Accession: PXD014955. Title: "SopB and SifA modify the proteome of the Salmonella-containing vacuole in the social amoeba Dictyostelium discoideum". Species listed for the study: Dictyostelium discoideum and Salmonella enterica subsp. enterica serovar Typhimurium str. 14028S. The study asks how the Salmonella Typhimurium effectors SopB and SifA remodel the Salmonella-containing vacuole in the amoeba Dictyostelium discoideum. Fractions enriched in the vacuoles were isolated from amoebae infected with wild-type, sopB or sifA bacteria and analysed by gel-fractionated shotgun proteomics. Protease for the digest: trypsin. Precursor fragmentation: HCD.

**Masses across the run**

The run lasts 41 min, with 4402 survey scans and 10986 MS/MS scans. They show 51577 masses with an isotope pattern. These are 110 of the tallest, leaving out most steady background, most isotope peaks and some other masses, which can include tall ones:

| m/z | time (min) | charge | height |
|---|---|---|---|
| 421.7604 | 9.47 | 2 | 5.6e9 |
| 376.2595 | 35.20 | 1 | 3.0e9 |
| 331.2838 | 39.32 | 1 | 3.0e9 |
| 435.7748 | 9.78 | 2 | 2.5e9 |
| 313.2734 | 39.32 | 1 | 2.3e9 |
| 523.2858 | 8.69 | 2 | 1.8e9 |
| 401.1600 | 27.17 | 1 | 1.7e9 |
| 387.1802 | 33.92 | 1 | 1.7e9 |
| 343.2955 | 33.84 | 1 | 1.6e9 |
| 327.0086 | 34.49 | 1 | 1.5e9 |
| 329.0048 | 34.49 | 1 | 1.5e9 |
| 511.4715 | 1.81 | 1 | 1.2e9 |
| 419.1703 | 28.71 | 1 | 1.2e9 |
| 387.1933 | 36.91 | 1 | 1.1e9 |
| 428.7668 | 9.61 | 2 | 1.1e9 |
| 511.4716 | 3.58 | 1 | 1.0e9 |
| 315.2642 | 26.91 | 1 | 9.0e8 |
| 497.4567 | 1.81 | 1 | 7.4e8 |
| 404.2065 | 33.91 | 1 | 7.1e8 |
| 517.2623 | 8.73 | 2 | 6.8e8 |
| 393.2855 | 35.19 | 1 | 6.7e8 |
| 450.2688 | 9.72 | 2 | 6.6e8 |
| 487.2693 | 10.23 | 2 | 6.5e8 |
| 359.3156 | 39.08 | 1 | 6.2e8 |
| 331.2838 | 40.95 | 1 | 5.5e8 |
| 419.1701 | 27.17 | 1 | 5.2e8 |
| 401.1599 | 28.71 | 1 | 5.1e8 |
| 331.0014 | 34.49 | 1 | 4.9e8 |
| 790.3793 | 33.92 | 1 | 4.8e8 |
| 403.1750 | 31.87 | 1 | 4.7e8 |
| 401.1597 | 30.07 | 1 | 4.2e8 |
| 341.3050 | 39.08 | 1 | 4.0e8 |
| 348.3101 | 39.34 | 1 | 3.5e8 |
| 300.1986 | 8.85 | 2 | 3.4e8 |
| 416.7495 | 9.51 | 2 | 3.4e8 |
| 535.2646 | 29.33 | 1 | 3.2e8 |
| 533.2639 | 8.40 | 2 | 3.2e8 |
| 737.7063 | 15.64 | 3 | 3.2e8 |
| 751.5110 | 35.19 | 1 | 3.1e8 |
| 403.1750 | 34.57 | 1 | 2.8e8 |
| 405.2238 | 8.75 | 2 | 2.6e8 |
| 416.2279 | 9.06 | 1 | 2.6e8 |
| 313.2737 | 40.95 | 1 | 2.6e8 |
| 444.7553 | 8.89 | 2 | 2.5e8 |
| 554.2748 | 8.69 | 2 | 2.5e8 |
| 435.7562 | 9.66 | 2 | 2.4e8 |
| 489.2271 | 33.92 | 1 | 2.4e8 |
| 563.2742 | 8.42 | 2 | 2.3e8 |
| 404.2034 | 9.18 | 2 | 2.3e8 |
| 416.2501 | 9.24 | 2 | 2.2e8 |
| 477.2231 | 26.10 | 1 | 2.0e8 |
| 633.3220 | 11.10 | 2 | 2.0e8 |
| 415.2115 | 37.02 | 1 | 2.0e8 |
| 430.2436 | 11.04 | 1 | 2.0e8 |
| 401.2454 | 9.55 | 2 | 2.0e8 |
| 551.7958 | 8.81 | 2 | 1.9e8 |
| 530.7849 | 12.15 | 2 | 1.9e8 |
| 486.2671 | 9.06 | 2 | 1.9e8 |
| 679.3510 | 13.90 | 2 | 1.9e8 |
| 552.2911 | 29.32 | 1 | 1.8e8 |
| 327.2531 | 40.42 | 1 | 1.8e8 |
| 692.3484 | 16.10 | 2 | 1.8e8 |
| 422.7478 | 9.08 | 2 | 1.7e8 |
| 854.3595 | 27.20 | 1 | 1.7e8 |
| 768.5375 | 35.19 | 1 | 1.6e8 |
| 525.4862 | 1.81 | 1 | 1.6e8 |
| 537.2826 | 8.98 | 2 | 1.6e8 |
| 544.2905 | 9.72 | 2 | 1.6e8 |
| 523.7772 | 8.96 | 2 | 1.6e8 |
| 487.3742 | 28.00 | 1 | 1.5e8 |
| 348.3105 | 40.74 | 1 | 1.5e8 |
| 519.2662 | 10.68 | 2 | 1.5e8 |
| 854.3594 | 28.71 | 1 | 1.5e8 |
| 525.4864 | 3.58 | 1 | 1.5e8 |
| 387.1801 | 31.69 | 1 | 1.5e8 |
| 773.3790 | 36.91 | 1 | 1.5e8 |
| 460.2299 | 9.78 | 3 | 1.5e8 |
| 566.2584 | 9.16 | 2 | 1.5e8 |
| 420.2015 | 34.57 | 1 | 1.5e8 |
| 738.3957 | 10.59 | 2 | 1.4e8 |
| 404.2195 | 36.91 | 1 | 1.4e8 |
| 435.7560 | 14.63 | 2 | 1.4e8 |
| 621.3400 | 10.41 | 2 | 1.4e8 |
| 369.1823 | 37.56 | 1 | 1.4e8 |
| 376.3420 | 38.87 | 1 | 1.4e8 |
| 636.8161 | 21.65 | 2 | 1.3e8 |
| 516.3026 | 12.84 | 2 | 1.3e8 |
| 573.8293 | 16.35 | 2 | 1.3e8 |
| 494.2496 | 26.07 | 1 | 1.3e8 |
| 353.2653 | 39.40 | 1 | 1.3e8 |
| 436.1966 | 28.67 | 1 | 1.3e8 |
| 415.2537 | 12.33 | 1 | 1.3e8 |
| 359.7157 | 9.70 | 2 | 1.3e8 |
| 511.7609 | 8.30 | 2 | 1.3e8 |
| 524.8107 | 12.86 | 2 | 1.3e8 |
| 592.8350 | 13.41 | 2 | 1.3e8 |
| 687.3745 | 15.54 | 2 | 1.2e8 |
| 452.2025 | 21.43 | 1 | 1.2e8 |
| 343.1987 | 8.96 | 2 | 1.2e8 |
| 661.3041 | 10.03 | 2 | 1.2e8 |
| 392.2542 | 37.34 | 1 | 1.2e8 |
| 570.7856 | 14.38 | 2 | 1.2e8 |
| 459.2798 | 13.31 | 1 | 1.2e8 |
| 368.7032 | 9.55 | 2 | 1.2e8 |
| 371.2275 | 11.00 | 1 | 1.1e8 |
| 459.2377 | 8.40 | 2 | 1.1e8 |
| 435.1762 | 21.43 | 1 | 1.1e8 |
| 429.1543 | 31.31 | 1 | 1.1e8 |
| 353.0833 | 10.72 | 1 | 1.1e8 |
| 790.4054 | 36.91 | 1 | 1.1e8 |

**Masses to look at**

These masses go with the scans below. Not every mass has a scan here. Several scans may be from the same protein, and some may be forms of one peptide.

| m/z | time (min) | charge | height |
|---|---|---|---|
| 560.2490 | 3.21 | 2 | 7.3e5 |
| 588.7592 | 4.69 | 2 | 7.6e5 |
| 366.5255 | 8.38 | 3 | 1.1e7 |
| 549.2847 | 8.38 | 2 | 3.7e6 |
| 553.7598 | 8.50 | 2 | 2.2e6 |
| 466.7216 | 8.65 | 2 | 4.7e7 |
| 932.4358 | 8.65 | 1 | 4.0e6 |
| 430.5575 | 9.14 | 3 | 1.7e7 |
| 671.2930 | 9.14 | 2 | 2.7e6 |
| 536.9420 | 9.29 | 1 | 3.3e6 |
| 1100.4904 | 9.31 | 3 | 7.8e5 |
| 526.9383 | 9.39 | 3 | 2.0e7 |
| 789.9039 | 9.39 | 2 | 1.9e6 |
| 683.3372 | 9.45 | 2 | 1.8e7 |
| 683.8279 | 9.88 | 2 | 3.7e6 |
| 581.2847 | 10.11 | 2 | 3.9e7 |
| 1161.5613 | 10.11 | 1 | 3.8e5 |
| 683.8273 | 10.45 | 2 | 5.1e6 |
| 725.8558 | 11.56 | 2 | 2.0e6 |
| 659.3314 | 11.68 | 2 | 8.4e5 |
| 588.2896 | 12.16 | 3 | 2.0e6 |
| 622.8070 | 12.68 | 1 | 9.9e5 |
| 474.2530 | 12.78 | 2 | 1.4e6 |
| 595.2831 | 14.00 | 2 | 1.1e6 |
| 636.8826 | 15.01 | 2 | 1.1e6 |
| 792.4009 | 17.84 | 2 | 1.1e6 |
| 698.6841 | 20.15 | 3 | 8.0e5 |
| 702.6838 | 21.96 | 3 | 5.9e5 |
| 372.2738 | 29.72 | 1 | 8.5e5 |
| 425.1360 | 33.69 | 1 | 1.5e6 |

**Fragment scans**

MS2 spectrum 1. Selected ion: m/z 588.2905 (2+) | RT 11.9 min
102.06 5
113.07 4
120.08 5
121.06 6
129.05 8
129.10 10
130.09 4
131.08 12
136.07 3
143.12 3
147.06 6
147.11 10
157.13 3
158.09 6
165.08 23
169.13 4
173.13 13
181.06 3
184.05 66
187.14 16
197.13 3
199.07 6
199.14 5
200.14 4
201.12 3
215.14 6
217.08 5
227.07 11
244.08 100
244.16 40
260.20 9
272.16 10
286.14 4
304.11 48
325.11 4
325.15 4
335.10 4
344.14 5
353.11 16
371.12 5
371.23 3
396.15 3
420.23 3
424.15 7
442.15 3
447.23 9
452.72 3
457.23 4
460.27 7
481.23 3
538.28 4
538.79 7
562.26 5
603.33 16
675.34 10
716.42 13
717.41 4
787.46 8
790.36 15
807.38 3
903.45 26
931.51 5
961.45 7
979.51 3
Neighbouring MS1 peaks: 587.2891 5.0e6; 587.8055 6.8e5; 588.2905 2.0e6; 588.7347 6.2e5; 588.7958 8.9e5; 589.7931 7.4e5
Best candidate: EDGSAIE[Methyl]AEIK [very likely, 90%]
From: Heat shock 70 kDa protein, mitochondrial (mhsp70, Q8I0H7)
Identified fragments: 603.33 [y5]; 716.42 [y6]; 227.07 [b2-H2O]; 129.10 [y1-H2O]; 147.11 [y1]; 260.20 [y2]; 787.46 [y7]; 460.27 [y4]; 102.06 [a1]; 217.08 [a2]; 371.12 [b4-H2O]; 931.51 [y9]; 130.09 [y1-NH3]; 442.15 [b5-H2O]; 371.23 [y3-H2O]

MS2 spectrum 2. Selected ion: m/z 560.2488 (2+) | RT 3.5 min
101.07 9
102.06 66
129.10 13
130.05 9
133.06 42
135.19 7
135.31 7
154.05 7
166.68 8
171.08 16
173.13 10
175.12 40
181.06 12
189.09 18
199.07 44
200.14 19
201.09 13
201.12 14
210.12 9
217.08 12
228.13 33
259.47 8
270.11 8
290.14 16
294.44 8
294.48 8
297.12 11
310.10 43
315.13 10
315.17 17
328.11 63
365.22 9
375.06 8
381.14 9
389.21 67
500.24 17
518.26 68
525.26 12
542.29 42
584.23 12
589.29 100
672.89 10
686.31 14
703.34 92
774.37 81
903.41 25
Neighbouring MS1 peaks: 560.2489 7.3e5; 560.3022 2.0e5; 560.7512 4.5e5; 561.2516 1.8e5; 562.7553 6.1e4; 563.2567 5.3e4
Best candidate: ESEANAEVDR [near certain, 99%]
From: Heat shock 70 kDa protein, mitochondrial (mhsp70, Q8I0H7)
Identified fragments: 589.29 [y5]; 703.34 [y6]; 774.37 [y7]; 518.26 [y4]; 389.21 [y3]; 102.06 [a1]; 328.11 [b3-H2O]; 199.07 [b2-H2O]; 175.12 [y1]; 903.41 [y8]; 189.09 [a2]; 500.24 [y4-H2O]; 290.14 [y2]; 686.31 [y6-NH3]; 201.09 [internal EA]; 584.23 [b6-H2O]; 217.08 [b2]; 297.12 [internal EAN-H2O]; 315.13 [internal EAN]

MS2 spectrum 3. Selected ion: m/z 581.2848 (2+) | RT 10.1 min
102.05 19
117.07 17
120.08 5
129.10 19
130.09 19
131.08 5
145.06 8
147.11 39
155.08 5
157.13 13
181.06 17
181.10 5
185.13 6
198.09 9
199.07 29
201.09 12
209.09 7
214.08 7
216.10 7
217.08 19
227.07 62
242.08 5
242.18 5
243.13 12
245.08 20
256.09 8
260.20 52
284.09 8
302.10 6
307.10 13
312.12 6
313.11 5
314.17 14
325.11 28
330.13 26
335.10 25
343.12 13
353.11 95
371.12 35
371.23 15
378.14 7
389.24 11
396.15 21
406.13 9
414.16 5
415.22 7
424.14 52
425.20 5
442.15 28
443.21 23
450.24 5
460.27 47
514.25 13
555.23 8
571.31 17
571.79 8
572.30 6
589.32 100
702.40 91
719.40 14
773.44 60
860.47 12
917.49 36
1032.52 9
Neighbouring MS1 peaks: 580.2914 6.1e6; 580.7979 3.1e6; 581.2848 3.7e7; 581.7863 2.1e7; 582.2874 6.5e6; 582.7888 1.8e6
Compared with scan 1, this peptide measures about 14.01 Da lighter. The peaks in common include that scan's y1, y2 and y4. Shifted by that mass: that scan's y5 to 589.32, y6 to 702.40, y7 to 773.44, y9 to 917.49.
Best candidate: EDGSAIEAEIK [near certain, 99%]
From: Heat shock 70 kDa protein, mitochondrial (mhsp70, Q8I0H7)
Identified fragments: 589.32 [y5]; 702.40 [y6]; 227.07 [b2-H2O]; 773.44 [y7]; 260.20 [y2]; 460.27 [y4]; 147.11 [y1]; 917.49 [y9]; 371.12 [b4-H2O]; 442.15 [b5-H2O]; 330.13 [internal EAE]; 443.21 [internal IEAE]; 245.08 [b2]; 217.08 [a2]; 102.05 [a1]; 129.10 [y1-H2O]; 130.09 [y1-NH3]; 571.31 [y5-H2O]; 117.07 [internal GS-CO]; 371.23 [y3-H2O]; 314.17 [internal AIE]; 157.13 [internal AI-CO]; 860.47 [y8]; 243.13 [internal IE]; 201.09 [internal EA]; 389.24 [y3]; 198.09 [internal GSA-H2O]; 1032.52 [y10]; 284.09 [b3-H2O]; 555.23 [b6-H2O]; 145.06 [internal GS]; 216.10 [internal GSA]; 185.13 [internal AI]; 312.12 [internal EAE-H2O]; 302.10 [b3]; 242.18 [y2-H2O]; 450.24 [y9-H2O++]

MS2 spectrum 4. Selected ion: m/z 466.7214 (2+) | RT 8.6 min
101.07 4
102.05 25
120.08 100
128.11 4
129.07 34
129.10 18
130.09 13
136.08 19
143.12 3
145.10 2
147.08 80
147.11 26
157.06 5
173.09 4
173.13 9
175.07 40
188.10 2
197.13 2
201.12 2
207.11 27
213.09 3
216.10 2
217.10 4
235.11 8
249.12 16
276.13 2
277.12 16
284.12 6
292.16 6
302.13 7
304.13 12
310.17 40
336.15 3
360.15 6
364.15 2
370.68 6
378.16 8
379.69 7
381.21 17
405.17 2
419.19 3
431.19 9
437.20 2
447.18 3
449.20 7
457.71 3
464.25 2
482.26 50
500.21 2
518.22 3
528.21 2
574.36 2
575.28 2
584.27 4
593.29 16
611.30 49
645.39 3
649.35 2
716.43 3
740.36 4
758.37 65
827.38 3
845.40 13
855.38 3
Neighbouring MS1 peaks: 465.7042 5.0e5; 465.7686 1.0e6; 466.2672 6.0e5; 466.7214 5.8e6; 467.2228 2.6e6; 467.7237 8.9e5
Best candidate: SSFETAYK [near certain, 99%]
From: Heat shock 70 kDa protein, mitochondrial (mhsp70, Q8I0H7)
Identified fragments: 120.08 [immonium F]; 147.08 [a2]; 758.37 [y6]; 482.26 [y4]; 611.30 [y5]; 175.07 [b2]; 310.17 [y2]; 207.11 [internal SF-CO]; 147.11 [y1]; 102.05 [immonium E]; 136.08 [immonium Y]; 129.10 [y1-H2O]; 381.21 [y3]; 277.12 [internal FE]; 593.29 [y5-H2O]; 249.12 [internal FE-CO]; 130.09 [y1-NH3]; 845.40 [y7]; 304.13 [b3-H2O]; 378.16 [internal FET]; 235.11 [internal SF]; 379.69 [y6++]; 302.13 [internal ETA]; 449.20 [internal FETA]; 360.15 [internal FET-H2O]; 370.68 [y6-H2O++]; 284.12 [internal ETA-H2O]; 292.16 [y2-H2O]; 157.06 [b2-H2O]; 217.10 [internal SF-H2O]; 173.09 [internal TA]; 740.36 [y6-H2O]; 827.38 [y7-H2O]; 336.15 [internal TAY]; 457.71 [p-H2O++]; 364.15 [internal SFE]; 145.10 [internal TA-CO]; 464.25 [y4-H2O]

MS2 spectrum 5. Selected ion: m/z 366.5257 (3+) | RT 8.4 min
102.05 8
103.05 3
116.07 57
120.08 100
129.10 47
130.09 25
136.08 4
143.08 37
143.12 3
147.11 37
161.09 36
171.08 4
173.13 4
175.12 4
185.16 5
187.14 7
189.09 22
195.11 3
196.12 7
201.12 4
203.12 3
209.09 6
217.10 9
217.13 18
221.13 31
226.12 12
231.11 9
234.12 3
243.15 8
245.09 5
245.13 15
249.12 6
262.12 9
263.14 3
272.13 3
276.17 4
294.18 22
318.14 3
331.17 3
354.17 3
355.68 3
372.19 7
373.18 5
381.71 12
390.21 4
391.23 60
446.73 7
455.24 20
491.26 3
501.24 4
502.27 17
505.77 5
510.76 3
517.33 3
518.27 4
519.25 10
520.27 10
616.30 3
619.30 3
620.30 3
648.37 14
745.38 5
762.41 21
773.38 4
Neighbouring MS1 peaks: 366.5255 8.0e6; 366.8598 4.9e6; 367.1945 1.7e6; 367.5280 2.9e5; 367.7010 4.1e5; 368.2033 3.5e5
Best candidate: STFNKEPFK [near certain, 99%]
From: Heat shock 70 kDa protein, mitochondrial (mhsp70, Q8I0H7)
Identified fragments: 120.08 [immonium F]; 391.23 [y3]; 129.10 [y1-H2O]; 147.11 [y1]; 161.09 [a2]; 221.13 [internal TF-CO]; 130.09 [y1-NH3]; 189.09 [b2]; 294.18 [y2]; 762.41 [y6]; 455.24 [y7++]; 217.13 [internal PF-CO]; 502.27 [y4-H2O]; 245.13 [internal PF]; 648.37 [y5]; 381.71 [y6++]; 519.25 [internal FNKE]; 520.27 [y4]; 262.12 [internal FN]; 231.11 [internal TF-H2O]; 243.15 [internal NK]; 102.05 [immonium E]; 196.12 [y3++]; 446.73 [y7-NH3++]; 372.19 [internal NKE]; 249.12 [internal TF]; 745.38 [y6-NH3]; 505.77 [y8++]; 171.08 [b2-H2O]; 390.21 [internal FNK]; 276.17 [y2-H2O]; 491.26 [internal TFNK]; 354.17 [b6++]; 318.14 [b3-H2O]; 234.12 [internal FN-CO]

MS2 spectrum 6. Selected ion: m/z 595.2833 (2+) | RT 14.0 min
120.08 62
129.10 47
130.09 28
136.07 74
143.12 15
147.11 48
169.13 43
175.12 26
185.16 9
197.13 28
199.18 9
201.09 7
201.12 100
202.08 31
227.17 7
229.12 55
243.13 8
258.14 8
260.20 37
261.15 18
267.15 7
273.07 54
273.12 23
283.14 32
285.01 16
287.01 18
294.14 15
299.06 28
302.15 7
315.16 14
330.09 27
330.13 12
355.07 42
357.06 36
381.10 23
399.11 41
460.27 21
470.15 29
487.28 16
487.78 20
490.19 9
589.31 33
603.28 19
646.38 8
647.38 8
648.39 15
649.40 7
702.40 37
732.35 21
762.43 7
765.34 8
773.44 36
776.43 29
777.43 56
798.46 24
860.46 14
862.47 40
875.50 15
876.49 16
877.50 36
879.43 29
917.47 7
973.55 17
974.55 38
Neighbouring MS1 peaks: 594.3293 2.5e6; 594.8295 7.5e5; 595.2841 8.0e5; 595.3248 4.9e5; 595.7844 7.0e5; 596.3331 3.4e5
Relative to scan 3, the neutral mass is about 28.00 Da heavier. Shared peaks include scan 3's y1, y2, y4, y5, y6, y7, y8 and y9. Moved by the same mass: that scan's b2 to 273.07, b3 to 330.09.
Best candidate: [Formyl]-EDGSAIEAEIK [very likely, 90%]
From: Heat shock 70 kDa protein, mitochondrial (mhsp70, Q8I0H7)
Identified fragments: 273.07 [b2]; 147.11 [y1]; 129.10 [y1-H2O]; 399.11 [b4-H2O]; 702.40 [y6]; 260.20 [y2]; 773.44 [y7]; 589.31 [y5]; 470.15 [b5-H2O]; 130.09 [y1-NH3]; 330.09 [b3]; 460.27 [y4]; 860.46 [y8]; 330.13 [internal EAE]; 917.47 [y9]

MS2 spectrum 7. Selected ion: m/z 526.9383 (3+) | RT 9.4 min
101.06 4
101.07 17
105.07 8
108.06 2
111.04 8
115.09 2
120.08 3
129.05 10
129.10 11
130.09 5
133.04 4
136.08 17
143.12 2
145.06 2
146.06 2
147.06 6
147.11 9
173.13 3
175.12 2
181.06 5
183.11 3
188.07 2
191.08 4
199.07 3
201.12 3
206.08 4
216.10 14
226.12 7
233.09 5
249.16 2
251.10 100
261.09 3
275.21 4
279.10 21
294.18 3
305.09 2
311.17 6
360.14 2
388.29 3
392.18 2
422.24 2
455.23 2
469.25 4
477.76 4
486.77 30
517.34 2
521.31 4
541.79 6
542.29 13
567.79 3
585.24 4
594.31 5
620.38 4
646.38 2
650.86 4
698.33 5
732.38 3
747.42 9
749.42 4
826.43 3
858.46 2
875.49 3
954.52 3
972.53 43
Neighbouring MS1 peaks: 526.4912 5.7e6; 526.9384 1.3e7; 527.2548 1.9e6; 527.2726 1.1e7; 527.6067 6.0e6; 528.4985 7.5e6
Best candidate: DYLSQPQTEEIKK [near certain, 99%]
From: Heat shock 70 kDa protein, mitochondrial (mhsp70, Q8I0H7)
Identified fragments: 251.10 [a2]; 972.53 [y8]; 486.77 [y8++]; 279.10 [b2]; 136.08 [immonium Y]; 101.07 [immonium Q]; 216.10 [internal SQ]; 542.29 [y9-NH3++]; 129.10 [y1-H2O]; 747.42 [y6]; 147.11 [y1]; 226.12 [internal QP]; 541.79 [y9-H2O++]; 698.33 [internal PQTEEI]; 130.09 [y1-NH3]; 594.31 [y10++]; 650.86 [y11++]; 275.21 [y2]; 477.76 [y8-H2O++]; 183.11 [internal LS-H2O]; 954.52 [y8-H2O]; 201.12 [internal LS]; 261.09 [b2-H2O]; 388.29 [y3]; 875.49 [y7]; 173.13 [internal LS-CO]; 517.34 [y4]; 646.38 [y5]; 392.18 [b3]; 455.23 [internal QPQT]; 360.14 [internal TEE]

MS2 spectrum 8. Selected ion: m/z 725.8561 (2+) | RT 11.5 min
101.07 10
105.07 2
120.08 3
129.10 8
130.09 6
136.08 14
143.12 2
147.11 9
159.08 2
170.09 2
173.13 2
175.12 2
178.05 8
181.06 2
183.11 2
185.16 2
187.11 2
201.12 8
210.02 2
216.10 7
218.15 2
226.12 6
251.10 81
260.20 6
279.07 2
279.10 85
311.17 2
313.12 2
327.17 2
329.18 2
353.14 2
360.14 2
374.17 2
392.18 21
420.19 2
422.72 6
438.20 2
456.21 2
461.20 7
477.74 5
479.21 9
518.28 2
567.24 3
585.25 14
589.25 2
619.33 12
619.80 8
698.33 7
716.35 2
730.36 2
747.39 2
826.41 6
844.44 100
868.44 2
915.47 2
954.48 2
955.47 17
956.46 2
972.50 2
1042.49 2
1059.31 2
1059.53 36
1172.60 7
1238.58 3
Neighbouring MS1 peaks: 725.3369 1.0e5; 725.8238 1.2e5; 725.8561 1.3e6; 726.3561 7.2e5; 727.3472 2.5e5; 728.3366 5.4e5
Compared with scan 7, this peptide measures about 128.10 Da lighter. Shared peaks include scan 7's b2, b3 and y1. Shifted by that mass: that scan's y3 to 260.20 (y2 here), y5 to 518.28 (y4 here), y6 to 619.33 (y5 here), y7 to 747.39 (y6 here), y8 to 844.44 (y7 here).
Best candidate: DYLSQPQTEEIK [near certain, 99%]
From: Heat shock 70 kDa protein, mitochondrial (mhsp70, Q8I0H7)
Identified fragments: 844.44 [y7]; 279.10 [b2]; 251.10 [a2]; 1059.53 [y9]; 392.18 [b3]; 955.47 [y8-NH3]; 585.25 [internal PQTEE]; 136.08 [immonium Y]; 619.33 [y5]; 101.07 [immonium Q]; 147.11 [y1]; 479.21 [b4]; 201.12 [internal LS]; 129.10 [y1-H2O]; 698.33 [internal PQTEEI]; 461.20 [b4-H2O]; 216.10 [internal SQ]; 260.20 [y2]; 422.72 [y7++]; 226.12 [internal QP]; 130.09 [y1-NH3]; 477.74 [y8-H2O++]; 518.28 [y4]; 954.48 [y8-H2O]; 1042.49 [y9-NH3]; 456.21 [internal PQTE]; 360.14 [internal TEE]; 327.17 [internal PQT]; 972.50 [y8]; 329.18 [internal LSQ]; 589.25 [b5-H2O]; 311.17 [internal LSQ-H2O]; 173.13 [internal LS-CO]; 374.17 [b3-H2O]; 747.39 [y6]; 183.11 [internal LS-H2O]; 730.36 [y6-NH3]

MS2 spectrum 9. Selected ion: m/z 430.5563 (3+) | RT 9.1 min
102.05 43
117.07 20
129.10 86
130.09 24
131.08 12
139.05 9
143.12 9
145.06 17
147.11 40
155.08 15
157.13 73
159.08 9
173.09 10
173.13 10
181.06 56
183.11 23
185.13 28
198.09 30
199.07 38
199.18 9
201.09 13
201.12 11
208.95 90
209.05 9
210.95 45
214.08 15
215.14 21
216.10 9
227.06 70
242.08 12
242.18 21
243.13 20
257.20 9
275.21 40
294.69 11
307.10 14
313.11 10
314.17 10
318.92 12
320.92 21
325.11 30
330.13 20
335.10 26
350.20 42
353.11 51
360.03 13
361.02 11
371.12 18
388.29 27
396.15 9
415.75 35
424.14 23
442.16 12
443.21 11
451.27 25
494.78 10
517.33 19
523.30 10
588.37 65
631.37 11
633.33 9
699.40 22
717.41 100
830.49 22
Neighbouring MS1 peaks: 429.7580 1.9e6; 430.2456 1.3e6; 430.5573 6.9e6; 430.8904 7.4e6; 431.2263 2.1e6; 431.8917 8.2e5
Compared with scan 3, the neutral mass is about 128.09 Da heavier. Shared peaks include scan 3's y1. Moved by the same mass: scan 3's y2 to 388.29 (y3 here), y3 to 517.33 (y4 here), y4 to 588.37 (y5 here), y5 to 717.41 (y6 here), y6 to 830.49 (y7 here).
Best candidate: EDGSAIEAEIKK [near certain, 99%]
From: Heat shock 70 kDa protein, mitochondrial (mhsp70, Q8I0H7)
Identified fragments: 717.41 [y6]; 129.10 [y1-H2O]; 227.06 [b2-H2O]; 588.37 [y5]; 102.05 [a1]; 350.20 [y6-H2O++]; 275.21 [y2]; 147.11 [y1]; 415.75 [y7++]; 198.09 [internal GSA-H2O]; 388.29 [y3]; 451.27 [y8++]; 130.09 [y1-NH3]; 830.49 [y7]; 699.40 [y6-H2O]; 330.13 [internal EAE]; 517.33 [y4]; 371.12 [b4-H2O]; 442.16 [b5-H2O]; 443.21 [internal IEAE]; 294.69 [y5++]; 314.17 [internal AIE]; 523.30 [y10++]; 494.78 [y9++]; 216.10 [internal GSA]; 257.20 [y2-H2O]

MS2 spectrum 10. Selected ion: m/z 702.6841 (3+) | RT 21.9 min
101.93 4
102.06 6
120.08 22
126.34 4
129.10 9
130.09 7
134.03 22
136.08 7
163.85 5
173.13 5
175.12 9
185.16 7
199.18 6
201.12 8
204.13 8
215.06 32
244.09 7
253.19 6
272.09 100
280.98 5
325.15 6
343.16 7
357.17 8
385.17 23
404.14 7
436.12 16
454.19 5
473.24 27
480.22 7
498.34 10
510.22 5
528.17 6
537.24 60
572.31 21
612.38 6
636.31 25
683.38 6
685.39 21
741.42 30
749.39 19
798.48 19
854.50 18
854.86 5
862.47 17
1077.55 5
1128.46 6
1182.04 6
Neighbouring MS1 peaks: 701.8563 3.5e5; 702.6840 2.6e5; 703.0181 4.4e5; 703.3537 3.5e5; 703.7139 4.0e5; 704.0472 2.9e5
Best candidate: [Formyl]-DAGLSTSEINEVILVGGM[Oxidation]TR [toss-up, 40%]; none of these [toss-up, 60%]
From: Heat shock 70 kDa protein, mitochondrial (mhsp70, Q8I0H7), if the peptide is right
Identified fragments: 272.09 [b3]; 537.24 [y5]; 215.06 [b2]; 473.24 [y5-CH4SO]; 636.31 [y6]; 385.17 [b4]; 572.31 [y6-CH4SO]; 685.39 [y7-CH4SO]; 749.39 [y7]; 798.48 [y8-CH4SO]; 862.47 [y8]; 175.12 [y1]; 201.12 [internal LS]; 357.17 [a4]; 343.16 [internal NEV]; 244.09 [a3]; 480.22 [y4]; 1128.46 [b11-NH3]; 325.15 [internal NEV-H2O]; 102.06 [immonium E]; 454.19 [b5-H2O]; 173.13 [internal LS-CO]

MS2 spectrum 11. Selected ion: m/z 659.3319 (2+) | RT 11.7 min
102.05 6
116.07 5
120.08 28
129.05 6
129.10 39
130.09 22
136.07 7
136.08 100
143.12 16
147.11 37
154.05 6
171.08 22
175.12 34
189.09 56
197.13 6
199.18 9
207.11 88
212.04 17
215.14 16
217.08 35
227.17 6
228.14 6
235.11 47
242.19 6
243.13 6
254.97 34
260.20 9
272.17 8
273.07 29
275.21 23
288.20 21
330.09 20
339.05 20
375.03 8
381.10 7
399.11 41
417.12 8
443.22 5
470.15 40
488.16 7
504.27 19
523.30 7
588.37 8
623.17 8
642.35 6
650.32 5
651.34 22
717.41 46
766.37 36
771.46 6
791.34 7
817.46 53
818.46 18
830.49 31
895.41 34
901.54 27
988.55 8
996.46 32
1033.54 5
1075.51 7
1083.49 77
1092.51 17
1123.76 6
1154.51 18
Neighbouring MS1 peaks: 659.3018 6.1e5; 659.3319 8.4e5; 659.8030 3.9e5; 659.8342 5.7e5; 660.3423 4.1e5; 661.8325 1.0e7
Relative to scan 9, this peptide measures about 28.00 Da heavier. Shared peaks include that scan's y1, y2, y5, y6, y7 and y10++.
Best candidate: [Formyl]-EDGSAIEAEIKK [very likely, 85%]; none of these [long shot, 15%]
From: Heat shock 70 kDa protein, mitochondrial (mhsp70, Q8I0H7)
Identified fragments: 717.41 [y6]; 399.11 [b4-H2O]; 470.15 [b5-H2O]; 129.10 [y1-H2O]; 147.11 [y1]; 830.49 [y7]; 273.07 [b2]; 901.54 [y8]; 275.21 [y2]; 130.09 [y1-NH3]; 330.09 [b3]; 1154.51 [b11-NH3]; 988.55 [y9]; 417.12 [b4]; 588.37 [y5]; 523.30 [y10++]; 488.16 [b5]; 102.05 [immonium E]; 443.22 [internal IEAE]; 650.32 [p-H2O++]

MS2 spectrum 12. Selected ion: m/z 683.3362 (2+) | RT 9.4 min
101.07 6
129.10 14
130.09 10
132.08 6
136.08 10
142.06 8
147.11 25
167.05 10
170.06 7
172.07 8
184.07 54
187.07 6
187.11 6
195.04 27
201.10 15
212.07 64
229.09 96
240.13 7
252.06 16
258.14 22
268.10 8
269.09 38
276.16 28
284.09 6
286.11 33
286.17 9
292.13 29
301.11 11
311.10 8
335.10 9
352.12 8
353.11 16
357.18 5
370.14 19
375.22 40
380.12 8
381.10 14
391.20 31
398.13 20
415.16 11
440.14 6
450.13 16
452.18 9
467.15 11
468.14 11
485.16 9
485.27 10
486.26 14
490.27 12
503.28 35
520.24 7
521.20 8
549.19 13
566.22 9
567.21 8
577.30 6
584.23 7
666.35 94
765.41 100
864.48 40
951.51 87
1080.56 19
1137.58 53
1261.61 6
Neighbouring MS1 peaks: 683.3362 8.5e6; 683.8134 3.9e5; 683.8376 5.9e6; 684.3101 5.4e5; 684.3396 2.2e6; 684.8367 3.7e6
Best candidate: NNGESVVYQVEK [near certain, 99%]
From: Heat shock 70 kDa protein, mitochondrial (mhsp70, Q8I0H7)
Identified fragments: 765.41 [y6]; 229.09 [b2]; 666.35 [y5]; 951.51 [y8]; 212.07 [b2-NH3]; 1137.58 [y10]; 375.22 [y3]; 864.48 [y7]; 269.09 [b3-NH3]; 503.28 [y4]; 286.11 [b3]; 391.20 [internal VYQ]; 292.13 [internal YQ]; 276.16 [y2]; 147.11 [y1]; 258.14 [y2-H2O]; 398.13 [b4-NH3]; 1080.56 [y9]; 201.10 [a2]; 486.26 [y4-NH3]; 129.10 [y1-H2O]; 490.27 [internal VVYQ]; 415.16 [b4]; 301.11 [internal NGE]; 136.08 [immonium Y]; 130.09 [y1-NH3]; 485.27 [y4-H2O]; 485.16 [b5-NH3]; 286.17 [internal SVV]; 268.10 [b3-H2O]; 172.07 [internal NG]; 520.24 [internal YQVE]; 584.23 [b6-NH3]; 187.07 [internal GE]; 187.11 [internal SV]; 101.07 [immonium Q]; 357.18 [internal QVE]

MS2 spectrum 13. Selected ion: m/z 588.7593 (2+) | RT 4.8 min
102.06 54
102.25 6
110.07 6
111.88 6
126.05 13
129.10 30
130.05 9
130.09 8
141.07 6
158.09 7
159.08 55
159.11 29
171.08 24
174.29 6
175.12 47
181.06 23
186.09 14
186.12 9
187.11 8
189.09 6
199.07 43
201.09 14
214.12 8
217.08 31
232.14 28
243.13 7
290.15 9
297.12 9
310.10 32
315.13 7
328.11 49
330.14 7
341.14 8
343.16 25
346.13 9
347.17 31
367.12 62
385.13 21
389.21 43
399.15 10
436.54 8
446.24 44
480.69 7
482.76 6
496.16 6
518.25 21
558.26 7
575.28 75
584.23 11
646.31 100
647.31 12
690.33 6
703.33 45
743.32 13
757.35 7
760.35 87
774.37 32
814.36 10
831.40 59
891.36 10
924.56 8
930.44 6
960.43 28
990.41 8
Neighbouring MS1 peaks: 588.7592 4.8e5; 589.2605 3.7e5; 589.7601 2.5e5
Against scan 2, this peptide measures about 57.02 Da heavier. Recurring here: scan 2's b2 and y1. Moved by the same mass: scan 2's y2 to 347.17, y3 to 446.24, y4 to 575.28, y5 to 646.31, y6 to 760.35.
Best candidate: ESEANAEVD[Carbamidomethyl]R [likely, 70%]; ESEANAE[Carbamidomethyl]VDR [long shot, 5%]; none of these [long shot, 25%]
Positional isomers that this scan does not fully resolve.
From: Heat shock 70 kDa protein, mitochondrial (mhsp70, Q8I0H7), if the peptide is right
Identified fragments for the first candidate: 646.31 [y5]; 760.35 [y6]; 575.28 [y4]; 831.40 [y7]; 102.06 [a1]; 328.11 [b3-H2O]; 175.12 [y1]; 446.24 [y3]; 199.07 [b2-H2O]; 217.08 [b2]; 347.17 [y2]; 960.43 [y8]; 186.09 [internal AN]; 201.09 [internal EA]; 743.32 [y6-NH3]; 584.23 [b6-H2O]; 814.36 [y7-NH3]; 399.15 [b4-H2O]; 346.13 [b3]; 330.14 [y2-NH3]; 558.26 [y4-NH3]; 158.09 [y1-NH3]; 315.13 [internal EAN]; 189.09 [a2]

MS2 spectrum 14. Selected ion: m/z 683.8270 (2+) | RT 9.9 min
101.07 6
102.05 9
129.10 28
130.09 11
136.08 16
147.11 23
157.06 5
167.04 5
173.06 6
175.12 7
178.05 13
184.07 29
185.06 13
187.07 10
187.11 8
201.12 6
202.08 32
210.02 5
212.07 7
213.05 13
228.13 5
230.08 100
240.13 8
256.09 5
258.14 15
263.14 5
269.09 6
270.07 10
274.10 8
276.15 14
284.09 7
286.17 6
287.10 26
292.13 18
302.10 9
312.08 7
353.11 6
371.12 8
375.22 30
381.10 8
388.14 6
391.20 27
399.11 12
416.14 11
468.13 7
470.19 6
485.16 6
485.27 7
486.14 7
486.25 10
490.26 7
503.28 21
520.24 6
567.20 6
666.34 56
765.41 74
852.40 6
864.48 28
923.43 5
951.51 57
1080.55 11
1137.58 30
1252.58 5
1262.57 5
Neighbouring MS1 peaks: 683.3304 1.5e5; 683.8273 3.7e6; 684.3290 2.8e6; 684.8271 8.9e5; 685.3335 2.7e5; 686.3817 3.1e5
Compared with scan 12, the neutral mass is about 0.98 Da heavier. Recurring here: that scan's y3, y4, y5, y6, y7, y8, y9 and y10. Shifted by that mass: that scan's b2 to 230.08, b3 to 287.10, b4 to 416.14.
Best candidate: NN[Deamidated]GESVVYQVEK [very likely, 90%]; N[Deamidated]NGESVVYQVEK [long shot, 5%]
Positional isomers that this scan does not fully resolve.
From: Heat shock 70 kDa protein, mitochondrial (mhsp70, Q8I0H7)
Identified fragments for the first candidate: 230.08 [b2]; 765.41 [y6]; 951.51 [y8]; 666.34 [y5]; 202.08 [a2]; 375.22 [y3]; 1137.58 [y10]; 864.48 [y7]; 129.10 [y1-H2O]; 391.20 [internal VYQ]; 287.10 [b3]; 147.11 [y1]; 503.28 [y4]; 292.13 [internal YQ]; 136.08 [immonium Y]; 258.14 [y2-H2O]; 276.15 [y2]; 213.05 [b2-NH3]; 399.11 [b4-NH3]; 416.14 [b4]; 130.09 [y1-NH3]; 1080.55 [y9]; 486.25 [y4-NH3]; 270.07 [b3-NH3]; 187.07 [internal GE]; 302.10 [internal N[Deamidated]GE]; 102.05 [immonium E]; 187.11 [internal SV]; 274.10 [internal GES]; 485.27 [y4-H2O]; 486.14 [b5-NH3]; 284.09 [internal N[Deamidated]GE-H2O]; 212.07 [b2-H2O]; 490.26 [internal VVYQ]; 388.14 [a4]; 485.16 [b5-H2O]; 101.07 [immonium Q]; 286.17 [internal SVV]; 520.24 [internal YQVE]; 173.06 [internal N[Deamidated]G]; 269.09 [b3-H2O]; 256.09 [internal GES-H2O]; 263.14 [internal VY]; 228.13 [internal QV]

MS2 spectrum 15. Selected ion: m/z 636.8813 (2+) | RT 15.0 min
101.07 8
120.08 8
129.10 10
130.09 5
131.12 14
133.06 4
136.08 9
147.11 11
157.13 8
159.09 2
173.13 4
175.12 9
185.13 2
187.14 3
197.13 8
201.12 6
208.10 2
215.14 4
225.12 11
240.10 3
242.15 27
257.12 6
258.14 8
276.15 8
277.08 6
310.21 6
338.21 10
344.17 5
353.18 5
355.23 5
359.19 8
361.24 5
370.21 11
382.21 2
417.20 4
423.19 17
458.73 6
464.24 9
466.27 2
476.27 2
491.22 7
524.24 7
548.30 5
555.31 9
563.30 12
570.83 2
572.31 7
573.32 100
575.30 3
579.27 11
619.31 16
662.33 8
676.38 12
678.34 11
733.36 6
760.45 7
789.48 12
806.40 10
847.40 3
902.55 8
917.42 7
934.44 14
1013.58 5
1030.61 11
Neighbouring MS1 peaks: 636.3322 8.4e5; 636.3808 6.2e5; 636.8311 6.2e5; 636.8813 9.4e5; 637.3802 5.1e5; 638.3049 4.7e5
Best candidate: LQQLLISDTLK picked at isotope +1 [near certain, 99%]
From: Uncharacterized protein (DDB_G0277483, Q76NV3)
Identified fragments: 242.15 [b2]; 563.30 [y5]; 676.38 [y6]; 789.48 [y7]; 147.11 [y1]; 1030.61 [y9]; 225.12 [b2-NH3]; 370.21 [b3]; 129.10 [y1-H2O]; 101.07 [immonium Q]; 902.55 [y8]; 355.23 [internal QLL]; 353.18 [b3-NH3]; 130.09 [y1-NH3]; 361.24 [y3]; 1013.58 [y9-NH3]; 417.20 [internal ISDT]; 570.83 [y10-H2O++]; 476.27 [y4]; 466.27 [b4-NH3]

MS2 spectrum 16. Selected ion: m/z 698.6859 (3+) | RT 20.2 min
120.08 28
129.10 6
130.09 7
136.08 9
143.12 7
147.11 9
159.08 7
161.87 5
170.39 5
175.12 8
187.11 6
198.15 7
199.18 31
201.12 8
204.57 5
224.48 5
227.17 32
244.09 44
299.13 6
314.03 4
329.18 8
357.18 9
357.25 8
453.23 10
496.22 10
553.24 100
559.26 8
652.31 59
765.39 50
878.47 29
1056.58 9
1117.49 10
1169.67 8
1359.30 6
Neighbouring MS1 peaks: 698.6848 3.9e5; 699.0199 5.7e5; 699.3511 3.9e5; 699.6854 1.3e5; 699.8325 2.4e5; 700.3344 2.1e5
Best candidate: DAGLSTSEINEVILVGGM[Dioxidation]TR [long shot, 35%]; none of these [likely, 65%]
From: Heat shock 70 kDa protein, mitochondrial (mhsp70, Q8I0H7), if the peptide is right
Identified fragments: 553.24 [y5]; 652.31 [y6]; 765.39 [y7]; 244.09 [b3]; 227.17 [internal IL]; 199.18 [internal IL-CO]; 878.47 [y8]; 1117.49 [b11]; 496.22 [y4]; 357.18 [b4]; 175.12 [y1]; 329.18 [a4]; 201.12 [internal LS]; 159.08 [a2]

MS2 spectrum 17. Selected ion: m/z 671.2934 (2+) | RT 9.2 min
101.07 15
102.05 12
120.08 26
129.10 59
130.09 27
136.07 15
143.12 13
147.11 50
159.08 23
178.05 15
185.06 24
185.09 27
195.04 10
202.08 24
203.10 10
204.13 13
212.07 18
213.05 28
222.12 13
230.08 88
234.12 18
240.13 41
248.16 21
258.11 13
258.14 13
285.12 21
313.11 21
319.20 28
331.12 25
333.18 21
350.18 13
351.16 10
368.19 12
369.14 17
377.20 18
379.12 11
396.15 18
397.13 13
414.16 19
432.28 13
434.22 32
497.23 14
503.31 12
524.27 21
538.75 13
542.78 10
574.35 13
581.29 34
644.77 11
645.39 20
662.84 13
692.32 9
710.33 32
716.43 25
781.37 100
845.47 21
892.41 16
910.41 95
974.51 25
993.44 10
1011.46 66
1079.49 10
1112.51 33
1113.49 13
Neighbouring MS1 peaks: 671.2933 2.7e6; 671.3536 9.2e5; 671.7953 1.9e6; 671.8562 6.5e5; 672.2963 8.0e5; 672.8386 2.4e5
Best candidate: DNTTEAE[Carbamidomethyl]FTEK [toss-up, 40%]; DNTTEAEFTE[Carbamidomethyl]K [long shot, 35%]; none of these [long shot, 25%]
Positional isomers that this scan does not fully resolve.
From: Heat shock 70 kDa protein, mitochondrial (mhsp70, Q8I0H7), if the peptide is right
Identified fragments for the first candidate: 781.37 [y6]; 910.41 [y7]; 230.08 [b2]; 1011.46 [y8]; 129.10 [y1-H2O]; 147.11 [y1]; 1112.51 [y9]; 710.33 [y5]; 213.05 [b2-NH3]; 185.09 [internal TT-H2O]; 130.09 [y1-NH3]; 120.08 [immonium F]; 331.12 [b3]; 202.08 [a2]; 524.27 [y4]; 313.11 [b3-H2O]; 414.16 [b4-H2O]; 377.20 [y3]; 212.07 [b2-H2O]; 892.41 [y7-H2O]; 497.23 [y8-H2O++]; 258.14 [y2-H2O]; 258.11 [internal AE[Carbamidomethyl]]; 102.05 [immonium E]; 203.10 [internal TT]; 692.32 [y5-H2O]

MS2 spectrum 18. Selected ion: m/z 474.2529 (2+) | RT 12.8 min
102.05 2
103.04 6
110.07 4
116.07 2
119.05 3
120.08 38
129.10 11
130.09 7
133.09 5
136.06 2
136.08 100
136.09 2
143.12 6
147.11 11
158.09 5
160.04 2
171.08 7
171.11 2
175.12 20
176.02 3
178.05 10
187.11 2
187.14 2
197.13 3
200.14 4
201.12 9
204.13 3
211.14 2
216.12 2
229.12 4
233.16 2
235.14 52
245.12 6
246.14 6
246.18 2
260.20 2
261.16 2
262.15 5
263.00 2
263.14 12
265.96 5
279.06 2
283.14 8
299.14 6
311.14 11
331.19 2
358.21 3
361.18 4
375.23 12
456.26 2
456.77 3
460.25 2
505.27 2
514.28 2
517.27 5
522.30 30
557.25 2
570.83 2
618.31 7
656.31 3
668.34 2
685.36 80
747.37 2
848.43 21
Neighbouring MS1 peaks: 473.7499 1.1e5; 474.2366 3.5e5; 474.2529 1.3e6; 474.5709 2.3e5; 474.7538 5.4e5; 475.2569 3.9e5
Best candidate: VYYFISR [near certain, 99%]
From: Uncharacterized protein (DDB_G0277483, Q76NV3)
Identified fragments: 136.08 [immonium Y]; 685.36 [y5]; 235.14 [a2]; 120.08 [immonium F]; 522.30 [y4]; 848.43 [y6]; 175.12 [y1]; 263.14 [b2]; 375.23 [y3]; 311.14 [internal YF]; 201.12 [internal IS]; 283.14 [internal YF-CO]; 262.15 [y2]; 158.09 [y1-NH3]; 358.21 [y3-NH3]; 233.16 [internal FI-CO]; 505.27 [y4-NH3]; 668.34 [b5-H2O]; 261.16 [internal FI]

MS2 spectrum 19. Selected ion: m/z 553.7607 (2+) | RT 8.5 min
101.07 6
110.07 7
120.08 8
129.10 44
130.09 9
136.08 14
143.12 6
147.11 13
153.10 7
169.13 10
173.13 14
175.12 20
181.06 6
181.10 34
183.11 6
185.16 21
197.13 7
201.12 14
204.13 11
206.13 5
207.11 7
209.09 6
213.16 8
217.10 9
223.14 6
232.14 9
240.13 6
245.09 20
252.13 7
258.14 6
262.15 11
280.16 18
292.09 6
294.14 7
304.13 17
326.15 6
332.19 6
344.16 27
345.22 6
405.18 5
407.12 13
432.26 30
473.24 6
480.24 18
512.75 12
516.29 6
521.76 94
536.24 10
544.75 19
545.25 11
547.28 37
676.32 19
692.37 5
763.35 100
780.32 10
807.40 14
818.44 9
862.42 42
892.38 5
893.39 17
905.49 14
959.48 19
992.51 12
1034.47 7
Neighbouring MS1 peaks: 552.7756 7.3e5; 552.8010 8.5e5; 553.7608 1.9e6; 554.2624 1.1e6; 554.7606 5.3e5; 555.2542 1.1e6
Best candidate: M[Oxidation]PVSEDSLGR [near certain, 99%]
From: V-type proton ATPase subunit B (vatB, Q76NU1)
Identified fragments: 763.35 [y7]; 521.76 [p-CH4SO++]; 862.42 [y8]; 547.28 [y5]; 181.10 [b2-CH4SO]; 432.26 [y4]; 344.16 [b3]; 245.09 [b2]; 175.12 [y1]; 676.32 [y6]; 959.48 [y9]; 544.75 [p-H2O++]; 280.16 [b3-CH4SO]; 480.24 [y9++]; 545.25 [p-NH3++]; 217.10 [a2]; 232.14 [y2]; 345.22 [y3]; 240.13 [internal SLG-H2O]; 326.15 [b3-H2O]; 258.14 [internal SLG]

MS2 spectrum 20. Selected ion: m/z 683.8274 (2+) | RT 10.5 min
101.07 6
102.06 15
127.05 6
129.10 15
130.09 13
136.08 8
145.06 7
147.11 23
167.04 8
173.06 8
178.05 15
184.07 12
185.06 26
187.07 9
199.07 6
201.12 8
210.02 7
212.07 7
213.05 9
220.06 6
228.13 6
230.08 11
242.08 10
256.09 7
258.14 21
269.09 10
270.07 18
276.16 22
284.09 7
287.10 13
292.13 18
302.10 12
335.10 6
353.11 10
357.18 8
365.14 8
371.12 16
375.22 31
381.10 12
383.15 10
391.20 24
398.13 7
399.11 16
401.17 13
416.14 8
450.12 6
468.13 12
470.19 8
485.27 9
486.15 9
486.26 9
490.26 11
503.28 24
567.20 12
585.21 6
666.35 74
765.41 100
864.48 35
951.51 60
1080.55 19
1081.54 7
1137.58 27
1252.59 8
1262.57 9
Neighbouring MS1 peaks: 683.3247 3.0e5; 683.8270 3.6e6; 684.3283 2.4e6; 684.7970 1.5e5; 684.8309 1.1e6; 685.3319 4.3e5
The same precursor as scan 14. The peaks in common include that scan's y3, y4, y5, y6, y7, y8, y9 and y10.
Best candidate: NN[Deamidated]GESVVYQVEK [near certain, 98%]
From: Heat shock 70 kDa protein, mitochondrial (mhsp70, Q8I0H7)
Identified fragments: 765.41 [y6]; 666.35 [y5]; 951.51 [y8]; 864.48 [y7]; 375.22 [y3]; 1137.58 [y10]; 391.20 [internal VYQ]; 503.28 [y4]; 147.11 [y1]; 276.16 [y2]; 258.14 [y2-H2O]; 1080.55 [y9]; 270.07 [b3-NH3]; 292.13 [internal YQ]; 399.11 [b4-NH3]; 102.06 [immonium E]; 129.10 [y1-H2O]; 130.09 [y1-NH3]; 287.10 [b3]; 302.10 [internal N[Deamidated]GE]; 490.26 [internal VVYQ]; 230.08 [b2]; 269.09 [b3-H2O]; 213.05 [b2-NH3]; 187.07 [internal GE]; 486.15 [b5-NH3]; 486.26 [y4-NH3]; 485.27 [y4-H2O]; 136.08 [immonium Y]; 416.14 [b4]; 173.06 [internal N[Deamidated]G]; 357.18 [internal QVE]; 212.07 [b2-H2O]; 398.13 [b4-H2O]; 145.06 [internal N[Deamidated]G-CO]; 284.09 [internal N[Deamidated]GE-H2O]; 585.21 [b6-NH3]; 228.13 [internal QV]; 101.07 [immonium Q]

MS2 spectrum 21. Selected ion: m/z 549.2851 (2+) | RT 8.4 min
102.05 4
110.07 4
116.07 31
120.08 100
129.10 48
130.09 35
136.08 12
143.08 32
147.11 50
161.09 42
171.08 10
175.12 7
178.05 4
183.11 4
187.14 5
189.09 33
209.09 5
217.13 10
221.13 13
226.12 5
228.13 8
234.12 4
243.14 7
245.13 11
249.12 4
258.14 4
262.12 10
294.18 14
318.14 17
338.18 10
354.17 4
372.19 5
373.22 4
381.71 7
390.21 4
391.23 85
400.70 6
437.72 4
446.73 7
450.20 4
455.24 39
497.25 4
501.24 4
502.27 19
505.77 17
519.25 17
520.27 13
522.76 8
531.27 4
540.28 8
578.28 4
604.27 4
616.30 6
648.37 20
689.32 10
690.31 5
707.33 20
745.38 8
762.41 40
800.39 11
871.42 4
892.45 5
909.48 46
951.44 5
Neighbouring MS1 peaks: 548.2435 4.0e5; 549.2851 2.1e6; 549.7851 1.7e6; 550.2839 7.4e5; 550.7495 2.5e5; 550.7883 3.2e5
The same neutral mass as scan 5, at another charge and at about the same time. Shared peaks include scan 5's y2, y3, y4, y5, y6, y6++, y7++ and y8++.
Best candidate: STFNKEPFK [near certain, 99%]
From: Heat shock 70 kDa protein, mitochondrial (mhsp70, Q8I0H7)
Identified fragments: 120.08 [immonium F]; 391.23 [y3]; 147.11 [y1]; 129.10 [y1-H2O]; 909.48 [y7]; 161.09 [a2]; 762.41 [y6]; 455.24 [y7++]; 130.09 [y1-NH3]; 189.09 [b2]; 707.33 [b6]; 648.37 [y5]; 502.27 [y4-H2O]; 505.77 [y8++]; 519.25 [internal FNKE]; 318.14 [b3-H2O]; 294.18 [y2]; 520.27 [y4]; 221.13 [internal TF-CO]; 245.13 [internal PF]; 262.12 [internal FN]; 217.13 [internal PF-CO]; 689.32 [b6-H2O]; 171.08 [b2-H2O]; 540.28 [p-H2O++]; 745.38 [y6-NH3]; 381.71 [y6++]; 243.14 [internal NK]; 446.73 [y7-NH3++]; 690.31 [b6-NH3]; 951.44 [b8]; 372.19 [internal NKE]; 892.45 [y7-NH3]; 102.05 [immonium E]; 578.28 [b5]; 390.21 [internal FNK]; 373.22 [y3-H2O]; 258.14 [internal KE]; 249.12 [internal TF]; 450.20 [b4]; 354.17 [b6++]; 234.12 [internal FN-CO]; 497.25 [y8-NH3++]

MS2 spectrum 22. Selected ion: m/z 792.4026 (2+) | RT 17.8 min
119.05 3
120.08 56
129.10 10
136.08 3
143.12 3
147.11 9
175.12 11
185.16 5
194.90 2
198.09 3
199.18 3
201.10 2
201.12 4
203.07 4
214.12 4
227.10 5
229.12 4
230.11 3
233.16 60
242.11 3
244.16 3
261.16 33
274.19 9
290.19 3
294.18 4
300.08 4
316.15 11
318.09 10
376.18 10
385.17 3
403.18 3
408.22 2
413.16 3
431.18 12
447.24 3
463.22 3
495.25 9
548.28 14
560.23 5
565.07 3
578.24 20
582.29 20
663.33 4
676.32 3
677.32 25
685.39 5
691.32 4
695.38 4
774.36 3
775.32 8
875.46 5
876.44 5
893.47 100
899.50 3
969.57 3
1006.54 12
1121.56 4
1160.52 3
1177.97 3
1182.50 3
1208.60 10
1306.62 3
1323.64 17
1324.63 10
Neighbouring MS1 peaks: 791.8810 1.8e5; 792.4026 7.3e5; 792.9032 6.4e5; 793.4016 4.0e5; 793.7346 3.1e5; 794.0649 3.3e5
Best candidate: FLDSDIPTISSNFK [near certain, 99%]
From: Uncharacterized protein (DDB_G0277483, Q76NV3)
Identified fragments: 893.47 [y8]; 233.16 [a2]; 120.08 [immonium F]; 261.16 [b2]; 578.24 [b5]; 582.29 [y5]; 1323.64 [y12]; 1006.54 [y9]; 431.18 [internal LDSD]; 316.15 [internal LDS]; 1208.60 [y11]; 318.09 [internal DSD]; 376.18 [b3]; 129.10 [y1-H2O]; 495.25 [y4]; 147.11 [y1]; 560.23 [b5-H2O]; 876.44 [y8-NH3]; 875.46 [y8-H2O]; 203.07 [internal DS]; 663.33 [a6]; 201.12 [internal IS]; 695.38 [y6]; 300.08 [internal DSD-H2O]; 691.32 [b6]; 294.18 [y2]; 229.12 [internal LD]; 1121.56 [y10]; 463.22 [b4]; 1306.62 [y12-NH3]; 447.24 [y8++]; 408.22 [y3]

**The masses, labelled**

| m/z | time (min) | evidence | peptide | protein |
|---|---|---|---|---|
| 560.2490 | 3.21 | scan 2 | ESEANAEVDR | mhsp70 |
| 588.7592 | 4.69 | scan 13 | ESEANAEVD[Carbamidomethyl]R (uncertain) | mhsp70, if the peptide is right |
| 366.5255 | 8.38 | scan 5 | STFNKEPFK | mhsp70 |
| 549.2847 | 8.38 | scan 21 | STFNKEPFK | mhsp70 |
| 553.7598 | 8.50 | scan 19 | M[Oxidation]PVSEDSLGR | vatB |
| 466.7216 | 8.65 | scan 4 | SSFETAYK | mhsp70 |
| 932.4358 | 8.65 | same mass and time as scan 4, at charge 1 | SSFETAYK | mhsp70 |
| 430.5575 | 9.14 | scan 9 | EDGSAIEAEIKK | mhsp70 |
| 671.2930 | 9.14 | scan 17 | DNTTEAE[Carbamidomethyl]FTEK (only a guess) | mhsp70, if the peptide is right |
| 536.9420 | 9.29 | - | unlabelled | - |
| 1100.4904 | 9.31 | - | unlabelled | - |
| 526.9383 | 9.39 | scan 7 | DYLSQPQTEEIKK | mhsp70 |
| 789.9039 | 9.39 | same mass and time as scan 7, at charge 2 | DYLSQPQTEEIKK | mhsp70 |
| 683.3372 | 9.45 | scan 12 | NNGESVVYQVEK | mhsp70 |
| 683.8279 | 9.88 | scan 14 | NN[Deamidated]GESVVYQVEK (site uncertain) | mhsp70 |
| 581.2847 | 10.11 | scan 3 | EDGSAIEAEIK | mhsp70 |
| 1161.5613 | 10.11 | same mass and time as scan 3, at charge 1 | EDGSAIEAEIK | mhsp70 |
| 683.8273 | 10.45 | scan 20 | NN[Deamidated]GESVVYQVEK | mhsp70 |
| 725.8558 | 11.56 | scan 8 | DYLSQPQTEEIK | mhsp70 |
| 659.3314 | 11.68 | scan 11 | [Formyl]-EDGSAIEAEIKK | mhsp70 |
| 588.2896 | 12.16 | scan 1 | EDGSAIE[Methyl]AEIK | mhsp70 |
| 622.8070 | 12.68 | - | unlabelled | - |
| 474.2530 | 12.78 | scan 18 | VYYFISR | Uncharacterized protein (Q76NV3) |
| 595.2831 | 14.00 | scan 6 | [Formyl]-EDGSAIEAEIK | mhsp70 |
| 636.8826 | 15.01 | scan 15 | LQQLLISDTLK picked at isotope +1 | Uncharacterized protein (Q76NV3) |
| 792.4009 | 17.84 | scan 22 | FLDSDIPTISSNFK | Uncharacterized protein (Q76NV3) |
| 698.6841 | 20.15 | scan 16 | DAGLSTSEINEVILVGGM[Dioxidation]TR (only a guess) | mhsp70, if the peptide is right |
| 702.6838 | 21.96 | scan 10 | [Formyl]-DAGLSTSEINEVILVGGM[Oxidation]TR (only a guess) | mhsp70, if the peptide is right |
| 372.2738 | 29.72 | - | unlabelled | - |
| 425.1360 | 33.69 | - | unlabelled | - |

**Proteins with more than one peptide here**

- Scans 1, 2, 3, 4, 5, 6, 7, 8, 9, 11, 12, 14, 20 and 21: 8 peptides of Heat shock 70 kDa protein, mitochondrial (mhsp70, Q8I0H7). These scans cover residues 378-386, 541-550, 560-571, 578-590, 602-613 and 620-627 of its 658 residues. Scans 10, 13, 16 and 17 may belong here too.
- Scans 15, 18 and 22: 3 peptides of Uncharacterized protein (DDB_G0277483, Q76NV3). These scans cover residues 7-27 and 627-637 of its 732 residues.